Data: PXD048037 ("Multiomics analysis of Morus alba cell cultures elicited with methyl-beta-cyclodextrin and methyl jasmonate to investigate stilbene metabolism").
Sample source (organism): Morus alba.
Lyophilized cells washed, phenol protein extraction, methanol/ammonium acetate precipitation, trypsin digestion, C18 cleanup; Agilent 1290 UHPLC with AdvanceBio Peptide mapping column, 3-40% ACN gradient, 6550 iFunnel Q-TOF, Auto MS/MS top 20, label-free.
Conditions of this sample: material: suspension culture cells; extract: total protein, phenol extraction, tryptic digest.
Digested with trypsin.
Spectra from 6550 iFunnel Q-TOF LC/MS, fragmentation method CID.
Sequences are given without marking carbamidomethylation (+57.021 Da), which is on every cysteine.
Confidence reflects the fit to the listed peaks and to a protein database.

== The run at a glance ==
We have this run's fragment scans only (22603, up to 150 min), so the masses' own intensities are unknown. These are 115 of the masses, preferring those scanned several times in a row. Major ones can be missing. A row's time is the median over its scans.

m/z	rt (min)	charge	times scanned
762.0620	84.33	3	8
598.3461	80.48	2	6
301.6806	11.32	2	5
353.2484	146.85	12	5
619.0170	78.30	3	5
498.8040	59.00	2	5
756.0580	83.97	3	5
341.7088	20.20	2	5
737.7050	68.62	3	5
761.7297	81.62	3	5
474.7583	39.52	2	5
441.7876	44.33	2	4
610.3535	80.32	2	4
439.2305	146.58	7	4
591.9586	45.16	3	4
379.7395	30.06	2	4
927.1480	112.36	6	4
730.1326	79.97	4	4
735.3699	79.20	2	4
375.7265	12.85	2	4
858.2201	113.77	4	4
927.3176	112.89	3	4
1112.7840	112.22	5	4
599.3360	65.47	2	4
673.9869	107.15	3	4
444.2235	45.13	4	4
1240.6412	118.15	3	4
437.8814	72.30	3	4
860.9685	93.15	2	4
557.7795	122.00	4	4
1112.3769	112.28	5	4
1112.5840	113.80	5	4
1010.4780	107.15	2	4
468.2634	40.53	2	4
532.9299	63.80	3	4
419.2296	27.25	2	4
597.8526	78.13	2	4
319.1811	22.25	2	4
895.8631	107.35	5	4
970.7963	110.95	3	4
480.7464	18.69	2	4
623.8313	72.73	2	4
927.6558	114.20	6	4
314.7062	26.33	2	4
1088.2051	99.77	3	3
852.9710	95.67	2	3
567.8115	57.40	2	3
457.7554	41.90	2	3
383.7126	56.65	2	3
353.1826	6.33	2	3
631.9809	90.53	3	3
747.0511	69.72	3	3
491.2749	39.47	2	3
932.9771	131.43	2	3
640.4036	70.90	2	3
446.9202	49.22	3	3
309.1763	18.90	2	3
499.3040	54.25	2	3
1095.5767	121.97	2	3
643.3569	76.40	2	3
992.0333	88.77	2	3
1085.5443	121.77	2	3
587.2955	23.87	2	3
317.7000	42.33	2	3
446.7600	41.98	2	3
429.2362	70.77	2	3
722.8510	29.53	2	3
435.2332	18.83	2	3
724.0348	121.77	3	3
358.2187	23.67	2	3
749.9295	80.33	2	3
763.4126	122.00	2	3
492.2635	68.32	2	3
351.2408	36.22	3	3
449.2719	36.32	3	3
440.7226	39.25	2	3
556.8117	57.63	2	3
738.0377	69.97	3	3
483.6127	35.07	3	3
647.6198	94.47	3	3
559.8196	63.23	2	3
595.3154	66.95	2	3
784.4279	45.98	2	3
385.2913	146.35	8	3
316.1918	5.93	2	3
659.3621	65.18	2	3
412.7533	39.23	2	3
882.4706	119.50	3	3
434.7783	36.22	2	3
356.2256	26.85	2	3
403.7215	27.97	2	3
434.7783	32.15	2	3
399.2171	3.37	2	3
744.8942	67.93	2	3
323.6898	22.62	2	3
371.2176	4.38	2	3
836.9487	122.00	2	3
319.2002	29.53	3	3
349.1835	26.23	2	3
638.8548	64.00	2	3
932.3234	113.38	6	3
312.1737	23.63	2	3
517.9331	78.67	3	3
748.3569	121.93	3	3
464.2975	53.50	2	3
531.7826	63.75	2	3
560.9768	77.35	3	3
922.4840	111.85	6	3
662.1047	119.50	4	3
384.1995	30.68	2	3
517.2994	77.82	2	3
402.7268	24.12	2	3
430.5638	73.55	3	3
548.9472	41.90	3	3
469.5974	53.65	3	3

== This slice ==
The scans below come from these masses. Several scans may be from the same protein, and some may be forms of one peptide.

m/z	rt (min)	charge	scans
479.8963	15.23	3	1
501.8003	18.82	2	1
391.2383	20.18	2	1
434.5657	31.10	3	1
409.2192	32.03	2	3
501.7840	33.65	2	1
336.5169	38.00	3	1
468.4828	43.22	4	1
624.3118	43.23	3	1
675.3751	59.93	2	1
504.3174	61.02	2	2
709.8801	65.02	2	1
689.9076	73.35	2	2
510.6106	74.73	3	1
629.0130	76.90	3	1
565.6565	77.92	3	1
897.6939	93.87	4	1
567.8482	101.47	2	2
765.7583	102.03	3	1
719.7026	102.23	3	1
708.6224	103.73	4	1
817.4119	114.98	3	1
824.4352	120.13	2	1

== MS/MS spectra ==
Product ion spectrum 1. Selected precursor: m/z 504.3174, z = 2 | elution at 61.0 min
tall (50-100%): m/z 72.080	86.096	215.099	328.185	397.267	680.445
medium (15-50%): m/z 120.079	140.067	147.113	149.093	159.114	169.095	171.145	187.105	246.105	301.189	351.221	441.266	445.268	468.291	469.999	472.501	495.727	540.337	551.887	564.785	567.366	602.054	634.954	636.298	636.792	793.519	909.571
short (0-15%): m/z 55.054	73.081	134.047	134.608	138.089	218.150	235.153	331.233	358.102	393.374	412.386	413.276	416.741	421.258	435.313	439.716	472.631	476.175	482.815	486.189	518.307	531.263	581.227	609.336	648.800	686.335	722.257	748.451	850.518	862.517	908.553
Peak assignments: y1 at 147.113 | y2 at 218.150 | y3 at 331.233 | y4 at 468.291 | y5 at 567.366 | y6 at 680.445 | y7 at 793.519 | y7 2+ at 397.267 | y8 at 908.553 | b2 at 215.099 | b3 at 328.185 | b4 at 441.266 | b5 at 540.337 | a2 at 187.105 | a4 at 413.276 | V immonium at 72.080 | L/I immonium at 86.096
Leading candidate: VDLIVHIAK (0.99)
From: Glyceraldehyde-3-phosphate dehydrogenase (L484_006912, W9SF99, Morus notabilis)

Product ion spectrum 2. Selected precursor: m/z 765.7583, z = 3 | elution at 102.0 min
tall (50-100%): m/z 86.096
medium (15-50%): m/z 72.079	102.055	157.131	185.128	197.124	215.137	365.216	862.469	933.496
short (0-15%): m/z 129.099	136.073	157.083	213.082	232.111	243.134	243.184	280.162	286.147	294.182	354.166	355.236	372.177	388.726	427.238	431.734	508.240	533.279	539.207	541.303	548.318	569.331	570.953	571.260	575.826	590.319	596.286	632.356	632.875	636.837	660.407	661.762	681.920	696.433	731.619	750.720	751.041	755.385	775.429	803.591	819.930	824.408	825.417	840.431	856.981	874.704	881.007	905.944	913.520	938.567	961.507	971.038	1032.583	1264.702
Peak assignments: y2 at 294.182 | y3 at 365.216 | y6 at 660.407 | y7 at 775.429 | y16 2+ at 856.981 | y17 2+ at 913.520 | y18 2+ at 971.038 | b2 at 185.128 | b4 at 355.236 | b7 at 696.433 | a2 at 157.131 | V immonium at 72.079 | L/I immonium at 86.096
Leading candidate: ALGLDLLNNPDLVATDPVVAFK (0.90)
From: Endochitinase 1 (L484_014362, W9RKW6, Morus notabilis)

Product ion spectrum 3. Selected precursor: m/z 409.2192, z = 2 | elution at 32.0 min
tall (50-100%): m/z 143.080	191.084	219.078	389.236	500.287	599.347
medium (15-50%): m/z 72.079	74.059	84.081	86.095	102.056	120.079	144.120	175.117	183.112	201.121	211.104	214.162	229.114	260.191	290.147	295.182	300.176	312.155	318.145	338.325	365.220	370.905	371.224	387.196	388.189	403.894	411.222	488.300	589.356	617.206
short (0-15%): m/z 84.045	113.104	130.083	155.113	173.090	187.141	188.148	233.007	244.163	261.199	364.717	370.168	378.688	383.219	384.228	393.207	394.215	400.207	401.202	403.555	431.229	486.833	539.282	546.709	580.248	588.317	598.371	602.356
Peak assignments: y1 at 175.117 | y2 at 290.147 | y3 at 387.196 | y5 at 599.347 | y5 2+ at 300.176 | b2 at 219.078 | b3 at 318.145 | b4 at 431.229 | y3-NH3 at 370.168 | a2 at 191.084 | parent-H2O 2+ at 400.207 | V immonium at 72.079 | L/I immonium at 86.095
Leading candidate: SMVLPDR (0.90)
From: 1-deoxy-D-xylulose-5-phosphate synthase (DXS, A0A1D8KVV2, Morus alba)

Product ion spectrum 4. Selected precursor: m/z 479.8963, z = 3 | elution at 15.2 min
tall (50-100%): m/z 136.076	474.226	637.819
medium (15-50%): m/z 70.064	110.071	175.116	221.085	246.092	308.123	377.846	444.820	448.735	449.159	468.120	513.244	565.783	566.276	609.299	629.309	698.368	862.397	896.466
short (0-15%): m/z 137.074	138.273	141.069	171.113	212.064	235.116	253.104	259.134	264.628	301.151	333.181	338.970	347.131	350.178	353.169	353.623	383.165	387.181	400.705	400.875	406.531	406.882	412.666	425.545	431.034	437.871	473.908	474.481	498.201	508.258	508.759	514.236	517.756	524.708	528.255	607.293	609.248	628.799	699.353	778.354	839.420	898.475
Peak assignments: y1 at 175.116 | y4 at 528.255 | y4 2+ at 264.628 | y5 at 629.309 | y8 at 896.466 | y8 2+ at 448.735 | y10 2+ at 565.783 | y11 2+ at 609.299 | y12 2+ at 637.819 | y12 3+ at 425.545 | b3 at 308.123 | b10 2+ at 513.244 | y9-H2O 2+ at 508.258 | y9-NH3 2+ at 508.759 | y12-H2O 2+ at 628.799 | parent-NH3 3+ at 474.226 | int(AV) at 171.113 | P immonium at 70.064 | H immonium at 110.071 | Y immonium at 136.076
Leading candidate: YGSPHPAVTDHTR (0.90)
From: mitochondrial processing peptidase (L484_021009, W9QID6, Morus notabilis)

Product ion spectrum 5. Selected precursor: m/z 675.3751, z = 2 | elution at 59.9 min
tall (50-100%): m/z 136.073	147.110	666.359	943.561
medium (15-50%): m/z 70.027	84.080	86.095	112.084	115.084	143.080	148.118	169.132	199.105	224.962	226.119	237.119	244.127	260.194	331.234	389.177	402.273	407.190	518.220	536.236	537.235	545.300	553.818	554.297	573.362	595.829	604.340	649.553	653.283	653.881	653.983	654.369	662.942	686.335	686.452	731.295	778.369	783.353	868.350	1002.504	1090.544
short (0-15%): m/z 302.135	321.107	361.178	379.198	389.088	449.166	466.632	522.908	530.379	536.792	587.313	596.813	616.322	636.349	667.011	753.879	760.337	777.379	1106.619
Peak assignments: y1 at 147.110 | y2 at 260.194 | y3 at 331.234 | y4 at 402.273 | y5 at 573.362 | y6 at 686.452 | y8 at 943.561 | y9 at 1106.619 | y9 2+ at 553.818 | y10 2+ at 604.340 | b2 at 143.080 | b3 at 244.127 | b4 at 407.190 | b5 at 536.236 | b7 at 777.379 | b10 at 1090.544 | y9-NH3 2+ at 545.300 | y10-NH3 2+ at 595.829 | b3-H2O at 226.119 | b4-H2O at 389.177 | b5-H2O at 518.220 | b7-NH3 at 760.337 | b9-NH3 at 1002.504 | a4 at 379.198 | parent-H2O 2+ at 666.359 | K-NH3 immonium at 84.080 | L/I immonium at 86.095 | Y immonium at 136.073
Leading candidate: AATYEQIK(carb)AAIK (0.90)
From: Glyceraldehyde-3-phosphate dehydrogenase (L484_006912, W9SF99, Morus notabilis)

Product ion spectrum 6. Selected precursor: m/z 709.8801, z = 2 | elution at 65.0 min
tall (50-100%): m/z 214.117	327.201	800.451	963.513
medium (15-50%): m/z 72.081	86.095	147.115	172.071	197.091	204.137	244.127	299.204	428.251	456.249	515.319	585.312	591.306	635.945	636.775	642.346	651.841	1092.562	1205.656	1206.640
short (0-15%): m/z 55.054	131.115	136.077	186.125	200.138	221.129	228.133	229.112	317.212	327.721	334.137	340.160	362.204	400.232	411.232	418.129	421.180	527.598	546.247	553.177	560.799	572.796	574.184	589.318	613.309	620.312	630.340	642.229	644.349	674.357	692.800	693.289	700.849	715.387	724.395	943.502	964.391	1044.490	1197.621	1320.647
Peak assignments: y1 at 147.115 | y2 at 204.137 | y3 at 317.212 | y5 at 515.319 | y6 at 630.340 | y8 at 800.451 | y9 at 963.513 | y10 at 1092.562 | y11 at 1205.656 | b2 at 214.117 | b3 at 327.201 | b4 at 456.249 | y6-NH3 at 613.309 | y12-NH3 2+ at 651.841 | b2-NH3 at 197.091 | b11-H2O at 1197.621 | a2 at 186.125 | a3 at 299.204 | a4 at 428.251 | int(NL-CO) at 200.138 | int(NL) at 228.133 | V immonium at 72.081 | L/I immonium at 86.095 | Y immonium at 136.077
Leading candidate: VNLEYGLDPTIGK (0.99)
From: fumarate hydratase (L484_007482, W9RTY2, Morus notabilis)

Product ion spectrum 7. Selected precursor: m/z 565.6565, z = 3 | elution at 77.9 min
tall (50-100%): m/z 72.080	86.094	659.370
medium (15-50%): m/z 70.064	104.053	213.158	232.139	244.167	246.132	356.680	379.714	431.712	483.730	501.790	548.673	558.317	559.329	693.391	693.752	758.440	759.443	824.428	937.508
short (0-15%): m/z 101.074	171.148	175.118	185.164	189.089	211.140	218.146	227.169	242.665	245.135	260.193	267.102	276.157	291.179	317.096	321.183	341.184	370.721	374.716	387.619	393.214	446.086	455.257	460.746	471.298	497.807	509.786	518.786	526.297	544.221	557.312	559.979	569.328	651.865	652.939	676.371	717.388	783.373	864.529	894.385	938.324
Peak assignments: y2 at 244.167 | y4 at 471.298 | y5 at 558.317 | y6 at 659.370 | y7 at 758.440 | y9 2+ at 501.790 | b6 at 693.391 | b7 at 824.428 | b8 at 937.508 | b10 2+ at 569.328 | y3-NH3 at 341.184 | y6-H2O 2+ at 321.183 | y7-H2O 2+ at 370.721 | b9-H2O 2+ at 509.786 | b13-H2O 2+ at 717.388 | parent-NH3 3+ at 559.979 | int(LV-CO) at 185.164 | int(LV) at 213.158 | P immonium at 70.064 | V immonium at 72.080 | L/I immonium at 86.094 | M immonium at 104.053
Leading candidate: LLHESLMLVTSLNPK (0.99)
From: fumarate hydratase (L484_007482, W9RTY2, Morus notabilis)

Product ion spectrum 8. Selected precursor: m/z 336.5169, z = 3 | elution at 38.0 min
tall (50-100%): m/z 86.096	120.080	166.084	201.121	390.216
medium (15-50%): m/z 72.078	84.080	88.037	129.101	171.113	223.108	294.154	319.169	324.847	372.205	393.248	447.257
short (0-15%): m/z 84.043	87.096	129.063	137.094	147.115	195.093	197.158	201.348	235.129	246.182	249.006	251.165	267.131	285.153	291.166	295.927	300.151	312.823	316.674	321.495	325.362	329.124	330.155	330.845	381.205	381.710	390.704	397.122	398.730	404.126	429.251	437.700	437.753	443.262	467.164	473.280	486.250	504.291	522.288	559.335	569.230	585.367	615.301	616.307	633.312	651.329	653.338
Peak assignments: y1 at 147.115 | y2 at 246.182 | y3 at 393.248 | y4 at 522.288 | y5 at 651.329 | y6 2+ at 390.216 | b4 at 486.250 | b5 at 615.301 | y1-H2O at 129.101 | y4-H2O at 504.291 | y5-H2O at 633.312 | y6-NH3 2+ at 381.710 | y7-H2O 2+ at 437.753 | a2 at 201.121 | parent-NH3 3+ at 330.845 | V immonium at 72.078 | E-H2O immonium at 84.043 | K-NH3 immonium at 84.080 | L/I immonium at 86.096 | F immonium at 120.080
Leading candidate: DLKEEFVK (0.99)
From: argininosuccinate synthase (L484_002180, W9S1K2, Morus notabilis)

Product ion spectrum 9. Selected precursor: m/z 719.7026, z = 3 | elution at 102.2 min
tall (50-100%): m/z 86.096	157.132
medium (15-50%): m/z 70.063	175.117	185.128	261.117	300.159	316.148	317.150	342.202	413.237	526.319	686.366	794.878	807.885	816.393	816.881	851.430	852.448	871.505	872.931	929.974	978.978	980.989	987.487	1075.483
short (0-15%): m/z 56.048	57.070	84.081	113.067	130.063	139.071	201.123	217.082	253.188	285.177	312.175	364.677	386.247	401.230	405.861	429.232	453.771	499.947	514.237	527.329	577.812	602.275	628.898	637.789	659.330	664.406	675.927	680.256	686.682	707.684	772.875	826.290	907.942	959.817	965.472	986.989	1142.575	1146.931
Peak assignments: y1 at 175.117 | y2 at 312.175 | y8 at 1075.483 | y9 2+ at 602.275 | y12 2+ at 772.875 | y13 2+ at 816.393 | y14 2+ at 872.931 | y16 2+ at 986.989 | b2 at 185.128 | b3 at 300.159 | b4 at 413.237 | b5 at 526.319 | y13-NH3 2+ at 807.885 | a2 at 157.132 | int(LS) at 201.123 | int(LSD) at 316.148 | int(LDI) at 342.202 | int(DILS) at 429.232 | L/I immonium at 86.096 | y16 2+ isotope at 987.487
Leading candidate: ALDILSDILQNSK(carb)FDEHR (0.75) or anything else (0.25)
From: mitochondrial processing peptidase (L484_021009, W9QID6, Morus notabilis), if the peptide is right

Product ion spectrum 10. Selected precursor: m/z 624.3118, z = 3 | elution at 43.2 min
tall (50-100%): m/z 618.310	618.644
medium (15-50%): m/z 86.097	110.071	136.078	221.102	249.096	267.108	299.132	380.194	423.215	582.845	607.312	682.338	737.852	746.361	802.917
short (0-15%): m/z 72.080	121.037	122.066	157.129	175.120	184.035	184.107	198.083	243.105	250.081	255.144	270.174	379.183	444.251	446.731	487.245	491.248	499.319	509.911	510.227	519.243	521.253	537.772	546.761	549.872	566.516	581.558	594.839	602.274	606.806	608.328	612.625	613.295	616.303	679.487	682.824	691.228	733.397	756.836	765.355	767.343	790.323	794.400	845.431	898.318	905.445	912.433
Peak assignments: y1 at 175.120 | y4 at 444.251 | y5 at 607.312 | y7 at 845.431 | y7 2+ at 423.215 | y8 2+ at 487.245 | y11 2+ at 682.338 | y12 2+ at 746.361 | y13 2+ at 802.917 | b2 at 267.108 | b3 at 380.194 | y2-NH3 at 255.144 | y10-H2O 2+ at 616.303 | y12-NH3 2+ at 737.852 | y13-NH3 2+ at 794.400 | b2-H2O at 249.096 | b6-H2O at 767.343 | parent-H2O 3+ at 618.310 | parent-NH3 3+ at 618.644 | L/I immonium at 86.097 | H immonium at 110.071 | Y immonium at 136.078
Leading candidate: EHLQNYIQTHYTAPR (0.99)
From: mitochondrial processing peptidase (L484_021009, W9QID6, Morus notabilis)

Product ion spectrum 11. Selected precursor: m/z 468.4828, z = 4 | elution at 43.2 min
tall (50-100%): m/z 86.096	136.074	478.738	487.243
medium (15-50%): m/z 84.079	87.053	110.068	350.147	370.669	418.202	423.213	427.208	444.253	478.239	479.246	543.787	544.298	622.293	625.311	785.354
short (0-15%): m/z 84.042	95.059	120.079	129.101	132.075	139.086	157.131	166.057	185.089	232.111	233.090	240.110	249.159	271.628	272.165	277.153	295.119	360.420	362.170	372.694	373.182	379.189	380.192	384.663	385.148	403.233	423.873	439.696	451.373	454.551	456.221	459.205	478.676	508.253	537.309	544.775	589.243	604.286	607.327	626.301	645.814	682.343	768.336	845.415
Same neutral mass as scan 10, at another charge and at about the same time. The peaks in common include scan 10's b3, y4, y5, y7, y7 2+, y8 2+ and y11 2+.
Peak assignments: y4 at 444.253 | y5 at 607.327 | y6 2+ at 372.694 | y7 at 845.415 | y7 2+ at 423.213 | y8 2+ at 487.243 | y9 2+ at 543.787 | y10 2+ at 625.311 | y11 2+ at 682.343 | b3 at 380.192 | b4 at 508.253 | b5 at 622.293 | b6 at 785.354 | y8-H2O 2+ at 478.239 | y8-NH3 2+ at 478.738 | b5-H2O at 604.286 | b6-NH3 at 768.336 | b6-NH3 2+ at 384.663 | int(YI-CO) at 249.159 | int(YI) at 277.153 | L/I immonium at 86.096 | H immonium at 110.068 | Y immonium at 136.074
Leading candidate: EHLQNYIQTHYTAPR (0.99)
From: mitochondrial processing peptidase (L484_021009, W9QID6, Morus notabilis)

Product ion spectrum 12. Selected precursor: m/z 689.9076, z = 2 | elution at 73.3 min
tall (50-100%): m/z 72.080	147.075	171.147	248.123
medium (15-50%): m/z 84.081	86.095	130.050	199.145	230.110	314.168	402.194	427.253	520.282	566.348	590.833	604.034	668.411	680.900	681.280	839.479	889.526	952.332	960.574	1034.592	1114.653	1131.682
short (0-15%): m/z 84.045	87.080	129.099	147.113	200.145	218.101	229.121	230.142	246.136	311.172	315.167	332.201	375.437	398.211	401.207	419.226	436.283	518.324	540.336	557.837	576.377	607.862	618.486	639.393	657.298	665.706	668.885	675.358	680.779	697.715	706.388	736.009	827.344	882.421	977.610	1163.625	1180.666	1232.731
Peak assignments: y1 at 147.075 | y2 at 248.123 | y3 at 419.226 | y7 at 839.479 | y10 at 1180.666 | y10 2+ at 590.833 | b2 at 199.145 | b3 at 314.168 | b4 at 427.253 | b5 at 540.336 | b6 at 639.393 | b9 at 960.574 | b10 at 1131.682 | b10 2+ at 566.348 | b11 at 1232.731 | y1-NH3 at 130.050 | y2-H2O at 230.110 | y3-H2O at 401.207 | y3-NH3 at 402.194 | y10-NH3 at 1163.625 | b10-NH3 at 1114.653 | b10-NH3 2+ at 557.837 | b11-H2O 2+ at 607.862 | a2 at 171.147 | parent-H2O 2+ at 680.900 | V immonium at 72.080 | Q-NH3 immonium at 84.045 | L/I immonium at 86.095
Leading candidate: VVDLIVHIAK(carb)TQ (0.90)
From: Glyceraldehyde-3-phosphate dehydrogenase (L484_006912, W9SF99, Morus notabilis)

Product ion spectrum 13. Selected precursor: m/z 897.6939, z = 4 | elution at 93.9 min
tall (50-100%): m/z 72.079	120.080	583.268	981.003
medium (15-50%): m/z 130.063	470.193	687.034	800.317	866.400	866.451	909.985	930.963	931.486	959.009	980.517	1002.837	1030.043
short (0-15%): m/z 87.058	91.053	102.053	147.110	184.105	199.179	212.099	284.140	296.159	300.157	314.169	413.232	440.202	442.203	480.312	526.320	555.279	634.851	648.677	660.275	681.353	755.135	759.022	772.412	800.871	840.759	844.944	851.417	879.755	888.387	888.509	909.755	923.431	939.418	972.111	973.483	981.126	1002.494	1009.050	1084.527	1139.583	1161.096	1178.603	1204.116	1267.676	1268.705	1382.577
Peak assignments: y1 at 147.110 | y14 2+ at 772.412 | y16 2+ at 866.451 | y17 2+ at 930.963 | y18 2+ at 980.517 | y19 2+ at 1030.043 | y19 3+ at 687.034 | y21 2+ at 1161.096 | y28 3+ at 1002.494 | b2 at 212.099 | b4 at 470.193 | b5 at 583.268 | b7 at 866.400 | b8 at 923.431 | b13 at 1382.577 | a2 at 184.105 | a5 at 555.279 | int(PW) at 284.140 | V immonium at 72.079 | F immonium at 120.080
Leading candidate: NPEEIPWGESGADFVVESTGVFTDKDK(carb)AAAHLK (0.15) or NPEEIPWGESGADFVVESTGVFTDK(carb)DKAAAHLK (0.10) or NPEEIPWGESGADFVVESTGVFTDKDKAAAHLK(carb) (0.10) or anything else (0.65)
The fragments leave the site open.
From: Glyceraldehyde-3-phosphate dehydrogenase (L484_006912, W9SF99, Morus notabilis), if the peptide is right

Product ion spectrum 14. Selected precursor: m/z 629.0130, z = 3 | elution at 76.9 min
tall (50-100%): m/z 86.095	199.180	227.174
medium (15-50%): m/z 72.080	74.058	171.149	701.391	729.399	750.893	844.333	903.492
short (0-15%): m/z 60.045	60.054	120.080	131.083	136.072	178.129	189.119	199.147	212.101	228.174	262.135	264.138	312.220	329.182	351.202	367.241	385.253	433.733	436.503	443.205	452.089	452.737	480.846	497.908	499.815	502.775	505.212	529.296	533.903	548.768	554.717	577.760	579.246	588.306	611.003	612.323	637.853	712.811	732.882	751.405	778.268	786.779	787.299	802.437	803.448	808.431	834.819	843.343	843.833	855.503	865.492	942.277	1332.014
Peak assignments: y5 at 588.306 | y6 at 701.391 | y6 2+ at 351.202 | y7 at 802.437 | y8 at 903.492 | y11 2+ at 637.853 | y13 2+ at 750.893 | b2 at 227.174 | b8-NH3 2+ at 433.733 | a2 at 199.180 | S immonium at 60.045 | V immonium at 72.080 | L/I immonium at 86.095
Leading candidate: ILSAPETK(carb)VTTLENGLR (0.35) or anything else (0.65)
From: mitochondrial processing peptidase (L484_021009, W9QID6, Morus notabilis), if the peptide is right

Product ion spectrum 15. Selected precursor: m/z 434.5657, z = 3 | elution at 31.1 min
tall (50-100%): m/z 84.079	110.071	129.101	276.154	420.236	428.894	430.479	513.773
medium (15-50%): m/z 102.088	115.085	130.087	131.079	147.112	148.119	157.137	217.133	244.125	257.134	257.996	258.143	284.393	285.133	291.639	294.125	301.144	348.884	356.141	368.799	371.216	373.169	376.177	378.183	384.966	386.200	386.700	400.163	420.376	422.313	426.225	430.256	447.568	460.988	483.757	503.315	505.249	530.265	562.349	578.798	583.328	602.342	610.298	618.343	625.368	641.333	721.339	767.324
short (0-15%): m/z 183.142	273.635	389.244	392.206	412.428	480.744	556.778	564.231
Peak assignments: y1 at 147.112 | y2 at 276.154 | y5 at 618.343 | b2 at 285.133 | b3 at 400.163 | b6 2+ at 392.206 | b8 2+ at 513.773 | y1-H2O at 129.101 | y1-NH3 at 130.087 | y2-H2O at 258.143 | y3-H2O at 373.169 | K-NH3 immonium at 84.079 | H immonium at 110.071
Leading candidate: HFDLK(carb)VKDEK (0.60) or HFDLKVK(carb)DEK (0.25) or anything else (0.15)
The fragments leave the site open.
From: Glyceraldehyde-3-phosphate dehydrogenase (L484_006912, W9SF99, Morus notabilis)

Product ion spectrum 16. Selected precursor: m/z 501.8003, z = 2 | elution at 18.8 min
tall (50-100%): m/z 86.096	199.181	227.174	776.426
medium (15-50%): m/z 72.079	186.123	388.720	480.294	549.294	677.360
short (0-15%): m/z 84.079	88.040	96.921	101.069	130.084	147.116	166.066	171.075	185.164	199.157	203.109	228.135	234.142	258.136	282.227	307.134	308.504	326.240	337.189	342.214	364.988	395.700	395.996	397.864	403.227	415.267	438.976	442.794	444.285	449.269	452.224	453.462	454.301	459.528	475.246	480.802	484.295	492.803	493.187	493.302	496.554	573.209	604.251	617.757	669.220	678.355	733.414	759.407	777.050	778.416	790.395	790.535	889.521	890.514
Peak assignments: y2 at 234.142 | y5 at 549.294 | y6 at 677.360 | y7 at 776.426 | y7 2+ at 388.720 | y8 at 889.521 | b2 at 227.174 | b3 at 326.240 | b4 at 454.301 | y4-NH3 at 475.246 | y7-NH3 at 759.407 | a2 at 199.181 | parent-H2O 2+ at 492.803 | int(VQ) at 228.135 | V immonium at 72.079 | L/I immonium at 86.096 | Q immonium at 101.069
Leading candidate: IIVQGK(carb)SSK (0.70) or IIVQGKSSK(carb) (0.10) or anything else (0.20)
The fragments leave the site open.
From: CBS domain-containing protein CBSX3 (L484_022685, W9R5S5, Morus notabilis), if the peptide is right

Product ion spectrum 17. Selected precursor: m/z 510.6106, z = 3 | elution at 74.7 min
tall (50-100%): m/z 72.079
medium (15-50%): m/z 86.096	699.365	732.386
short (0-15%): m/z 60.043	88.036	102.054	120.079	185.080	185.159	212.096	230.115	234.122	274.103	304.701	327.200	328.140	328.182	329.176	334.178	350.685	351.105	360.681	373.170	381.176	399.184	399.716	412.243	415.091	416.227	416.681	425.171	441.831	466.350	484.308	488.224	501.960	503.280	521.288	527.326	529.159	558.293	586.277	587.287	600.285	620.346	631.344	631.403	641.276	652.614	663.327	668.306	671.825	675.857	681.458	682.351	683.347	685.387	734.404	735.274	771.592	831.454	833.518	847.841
Peak assignments: y5 at 503.280 | y6 at 631.344 | y7 at 732.386 | y8 at 831.454 | y8 2+ at 416.227 | b3 at 274.103 | b4 at 373.170 | b6 at 586.277 | b7 at 699.365 | y10-NH3 2+ at 521.288 | y12-NH3 2+ at 620.346 | int(TQ) at 230.115 | int(VNL) at 327.200 | V immonium at 72.079 | L/I immonium at 86.096 | E immonium at 102.054
Leading candidate: SGEVVNLVTQELGGK (0.99)
From: Lactoylglutathione lyase (L484_018049, W9R364, Morus notabilis)

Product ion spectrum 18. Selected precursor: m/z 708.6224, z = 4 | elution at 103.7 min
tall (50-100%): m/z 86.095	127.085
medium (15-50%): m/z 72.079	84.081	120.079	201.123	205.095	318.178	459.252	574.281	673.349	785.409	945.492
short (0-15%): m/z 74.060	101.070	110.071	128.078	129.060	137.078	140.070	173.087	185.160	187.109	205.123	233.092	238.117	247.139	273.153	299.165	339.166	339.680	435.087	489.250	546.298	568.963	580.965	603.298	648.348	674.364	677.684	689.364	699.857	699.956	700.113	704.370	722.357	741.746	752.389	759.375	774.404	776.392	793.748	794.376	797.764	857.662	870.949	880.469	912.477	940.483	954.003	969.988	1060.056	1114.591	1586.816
Peak assignments: y1 2+ at 74.060 | y5 at 459.252 | y6 at 574.281 | y7 at 673.349 | y8 at 774.404 | y9 at 945.492 | b2 at 205.095 | b3 at 318.178 | b5 at 546.298 | b15 at 1586.816 | y2-NH3 at 201.123 | b17-H2O 2+ at 870.949 | parent-NH3 4+ at 704.370 | int(MT) at 233.092 | int(K(carb)T) at 273.153 | V immonium at 72.079 | K-NH3 immonium at 84.081 | L/I immonium at 86.095 | Q immonium at 101.070 | H immonium at 110.071 | F immonium at 120.079
Leading candidate: FGIVEGLMTTVHSITATQK(carb)TVDGPSAK (0.40) or anything else (0.60)
From: Glyceraldehyde-3-phosphate dehydrogenase (L484_006912, W9SF99, Morus notabilis), if the peptide is right

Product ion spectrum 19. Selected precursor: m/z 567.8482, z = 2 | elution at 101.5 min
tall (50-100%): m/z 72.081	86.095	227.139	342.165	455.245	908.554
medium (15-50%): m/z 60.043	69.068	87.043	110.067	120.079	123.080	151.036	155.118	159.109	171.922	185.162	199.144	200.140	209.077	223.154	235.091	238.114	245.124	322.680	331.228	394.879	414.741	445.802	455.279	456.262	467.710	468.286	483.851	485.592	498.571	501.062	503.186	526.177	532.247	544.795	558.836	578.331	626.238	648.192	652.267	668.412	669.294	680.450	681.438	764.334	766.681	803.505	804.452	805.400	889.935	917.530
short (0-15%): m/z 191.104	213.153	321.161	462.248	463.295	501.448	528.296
Against scan 1, this peptide measures about 127.06 Da heavier. Recurring here: scan 1's y3, y4, y6 and y8. Moved by the same mass: that scan's b2 to 342.165 (b3 here), b3 to 455.245 (b4 here).
Peak assignments: y3 at 331.228 | y4 at 468.286 | y6 at 680.450 | y8 at 908.554 | b2 at 227.139 | b3 at 342.165 | b4 at 455.245 | b7 at 804.452 | b8 at 917.530 | a2 at 199.144 | parent-H2O 2+ at 558.836 | int(LIVH) at 463.295 | V immonium at 72.081 | L/I immonium at 86.095 | H immonium at 110.067
Leading candidate: (fo)-VVDLIVHIAK (0.75) or anything else (0.25)
From: Glyceraldehyde-3-phosphate dehydrogenase (L484_006912, W9SF99, Morus notabilis), if the peptide is right

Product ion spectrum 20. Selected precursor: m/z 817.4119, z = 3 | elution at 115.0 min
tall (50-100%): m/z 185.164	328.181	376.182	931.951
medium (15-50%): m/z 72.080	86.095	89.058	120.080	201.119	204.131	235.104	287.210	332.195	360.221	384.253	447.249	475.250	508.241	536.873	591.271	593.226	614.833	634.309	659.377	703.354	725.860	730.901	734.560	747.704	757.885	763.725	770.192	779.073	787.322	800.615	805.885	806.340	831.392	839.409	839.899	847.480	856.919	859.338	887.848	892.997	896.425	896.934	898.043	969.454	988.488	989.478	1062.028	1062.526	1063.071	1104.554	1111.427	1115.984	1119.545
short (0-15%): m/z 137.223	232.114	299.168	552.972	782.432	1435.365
Peak assignments: y2 at 204.131 | y7 at 703.354 | y14 2+ at 757.885 | y15 2+ at 839.409 | y16 2+ at 896.425 | y17 2+ at 931.951 | y18 2+ at 988.488 | y19 2+ at 1062.028 | y20 2+ at 1119.545 | b3 at 328.181 | b4 at 475.250 | b6 at 659.377 | b10-H2O at 1104.554 | a2 at 185.164 | int(LAN) at 299.168 | int(FLA) at 332.195 | V immonium at 72.080 | L/I immonium at 86.095 | F immonium at 120.080 | y16 2+ isotope at 896.934 | y19 2+ isotope at 1062.526
Leading candidate: VLDFLANYADEFLVHGVDVEGK (0.90)
From: 1-(5-phosphoribosyl)-5-[(5-phosphoribosylamino)methylideneamino] imidazole-4-carboxamide isomerase HISN3, chloroplastic (L484_015384, W9RG35, Morus notabilis)

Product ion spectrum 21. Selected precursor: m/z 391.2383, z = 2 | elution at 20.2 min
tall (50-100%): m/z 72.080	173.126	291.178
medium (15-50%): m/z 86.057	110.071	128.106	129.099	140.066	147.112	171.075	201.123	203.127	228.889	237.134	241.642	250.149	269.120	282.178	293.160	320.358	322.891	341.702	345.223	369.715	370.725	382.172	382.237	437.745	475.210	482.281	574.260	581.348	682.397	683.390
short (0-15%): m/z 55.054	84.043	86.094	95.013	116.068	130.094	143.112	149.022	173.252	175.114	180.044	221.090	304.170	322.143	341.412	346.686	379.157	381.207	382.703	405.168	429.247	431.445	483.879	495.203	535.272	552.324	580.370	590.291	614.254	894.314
Peak assignments: y3 at 345.223 | y4 at 482.281 | y4 2+ at 241.642 | y5 at 581.348 | y5 2+ at 291.178 | y6 at 682.397 | y6 2+ at 341.702 | b2 at 201.123 | b3-H2O at 282.178 | a2 at 173.126 | int(VH) at 237.134 | V immonium at 72.080 | L/I immonium at 86.094 | H immonium at 110.071
Leading candidate: VTVHGIR (0.90)
From: Glyceraldehyde-3-phosphate dehydrogenase (L484_006912, W9SF99, Morus notabilis)

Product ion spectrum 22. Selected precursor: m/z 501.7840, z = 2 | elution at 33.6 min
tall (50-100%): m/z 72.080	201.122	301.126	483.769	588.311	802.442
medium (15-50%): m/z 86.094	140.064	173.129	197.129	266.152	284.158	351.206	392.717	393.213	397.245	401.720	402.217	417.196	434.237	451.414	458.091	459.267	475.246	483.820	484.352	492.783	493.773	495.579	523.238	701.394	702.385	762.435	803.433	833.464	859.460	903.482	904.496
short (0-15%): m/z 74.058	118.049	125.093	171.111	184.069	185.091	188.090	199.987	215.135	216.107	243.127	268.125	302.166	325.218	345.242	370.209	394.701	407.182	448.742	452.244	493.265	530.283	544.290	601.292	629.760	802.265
Peak assignments: y4 at 459.267 | y5 at 588.311 | y6 at 701.394 | y6 2+ at 351.206 | y7 at 802.442 | y7 2+ at 401.720 | y8 at 903.482 | y8 2+ at 452.244 | b2 at 201.122 | b3 at 302.166 | b5 at 544.290 | y7-H2O 2+ at 392.717 | y7-NH3 2+ at 393.213 | b3-H2O at 284.158 | b4-H2O at 397.245 | a2 at 173.129 | parent-H2O 2+ at 492.783 | parent-NH3 2+ at 493.265 | int(GL) at 171.111 | V immonium at 72.080 | T immonium at 74.058 | L/I immonium at 86.094
Leading candidate: VTTLENGLR (0.98)
From: mitochondrial processing peptidase (L484_021009, W9QID6, Morus notabilis)

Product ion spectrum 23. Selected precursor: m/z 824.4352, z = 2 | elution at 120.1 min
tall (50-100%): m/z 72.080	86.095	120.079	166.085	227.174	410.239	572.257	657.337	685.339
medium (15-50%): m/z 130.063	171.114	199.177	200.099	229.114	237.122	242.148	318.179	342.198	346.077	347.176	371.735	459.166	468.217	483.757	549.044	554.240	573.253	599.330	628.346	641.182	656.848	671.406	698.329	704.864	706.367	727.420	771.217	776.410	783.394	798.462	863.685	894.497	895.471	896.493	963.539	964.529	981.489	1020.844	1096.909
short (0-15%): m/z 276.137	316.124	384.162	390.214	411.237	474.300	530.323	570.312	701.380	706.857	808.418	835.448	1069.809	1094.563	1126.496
Peak assignments: y1 at 166.085 | y2 at 237.122 | y9 at 963.539 | b2 at 227.174 | b3 at 342.198 | b5 at 572.257 | b6 at 685.339 | b8 at 895.471 | b10 at 1094.563 | y3-H2O at 318.179 | b5-H2O at 554.240 | a2 at 199.177 | a6 at 657.337 | int(AVA) at 242.148 | int(PLAQ) at 410.239 | int(IDDD) at 459.166 | int(PLAQFA) at 628.346 | V immonium at 72.080 | L/I immonium at 86.095 | F immonium at 120.079
Leading candidate: IIDDDIPLAQFAVAF (0.99)
From: mitochondrial processing peptidase (L484_021009, W9QID6, Morus notabilis)

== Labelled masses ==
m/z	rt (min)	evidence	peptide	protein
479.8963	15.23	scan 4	YGSPHPAVTDHTR	mitochondrial processing peptidase (W9QID6)
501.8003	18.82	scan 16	IIVQGK(carb)SSK (uncertain)	CBS domain-containing protein CBSX3 (W9R5S5), if the peptide is right
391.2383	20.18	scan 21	VTVHGIR	Glyceraldehyde-3-phosphate dehydrogenase (W9SF99)
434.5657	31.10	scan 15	HFDLK(carb)VKDEK (site uncertain)	Glyceraldehyde-3-phosphate dehydrogenase (W9SF99)
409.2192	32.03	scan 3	SMVLPDR	DXS
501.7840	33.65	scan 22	VTTLENGLR	mitochondrial processing peptidase (W9QID6)
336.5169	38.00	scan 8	DLKEEFVK	argininosuccinate synthase (W9S1K2)
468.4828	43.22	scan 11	EHLQNYIQTHYTAPR	mitochondrial processing peptidase (W9QID6)
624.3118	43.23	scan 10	EHLQNYIQTHYTAPR	mitochondrial processing peptidase (W9QID6)
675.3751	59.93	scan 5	AATYEQIK(carb)AAIK	Glyceraldehyde-3-phosphate dehydrogenase (W9SF99)
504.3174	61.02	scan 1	VDLIVHIAK	Glyceraldehyde-3-phosphate dehydrogenase (W9SF99)
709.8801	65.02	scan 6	VNLEYGLDPTIGK	fumarate hydratase (W9RTY2)
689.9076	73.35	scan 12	VVDLIVHIAK(carb)TQ	Glyceraldehyde-3-phosphate dehydrogenase (W9SF99)
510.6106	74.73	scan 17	SGEVVNLVTQELGGK	Lactoylglutathione lyase (W9R364)
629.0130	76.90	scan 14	ILSAPETK(carb)VTTLENGLR (only a guess)	mitochondrial processing peptidase (W9QID6), if the peptide is right
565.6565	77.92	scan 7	LLHESLMLVTSLNPK	fumarate hydratase (W9RTY2)
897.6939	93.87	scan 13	NPEEIPWGESGADFVVESTGVFTDKDK(carb)AAAHLK (only a guess)	Glyceraldehyde-3-phosphate dehydrogenase (W9SF99), if the peptide is right
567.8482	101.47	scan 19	(fo)-VVDLIVHIAK (uncertain)	Glyceraldehyde-3-phosphate dehydrogenase (W9SF99), if the peptide is right
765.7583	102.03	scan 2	ALGLDLLNNPDLVATDPVVAFK	Endochitinase 1 (W9RKW6)
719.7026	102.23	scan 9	ALDILSDILQNSK(carb)FDEHR (uncertain)	mitochondrial processing peptidase (W9QID6), if the peptide is right
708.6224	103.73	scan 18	FGIVEGLMTTVHSITATQK(carb)TVDGPSAK (only a guess)	Glyceraldehyde-3-phosphate dehydrogenase (W9SF99), if the peptide is right
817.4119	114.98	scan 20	VLDFLANYADEFLVHGVDVEGK	1-(5-phosphoribosyl)-5-[(5-phosphoribosylamino)methylideneamino] imidazole-4-carboxamide isomerase HISN3, chloroplastic (W9RG35)
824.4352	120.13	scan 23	IIDDDIPLAQFAVAF	mitochondrial processing peptidase (W9QID6)

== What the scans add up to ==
- Scans 1, 5, 12, 15 and 21: 5 peptides of Glyceraldehyde-3-phosphate dehydrogenase (L484_006912, W9SF99, Morus notabilis). These scans cover residues 70-79, 88-94, 266-277 and 338-349 of its 349 residues. Scans 13, 18 and 19 may belong here too.
- Scans 4, 10, 11, 22 and 23: 4 peptides of mitochondrial processing peptidase (L484_021009, W9QID6, Morus notabilis). These scans cover residues 81-93, 102-110, 267-281 and 331-345 of its 534 residues. Scans 9 and 14 may belong here too.
- Scans 6 and 7: 2 peptides of fumarate hydratase (L484_007482, W9RTY2, Morus notabilis). These scans cover residues 90-102 and 431-445 of its 494 residues.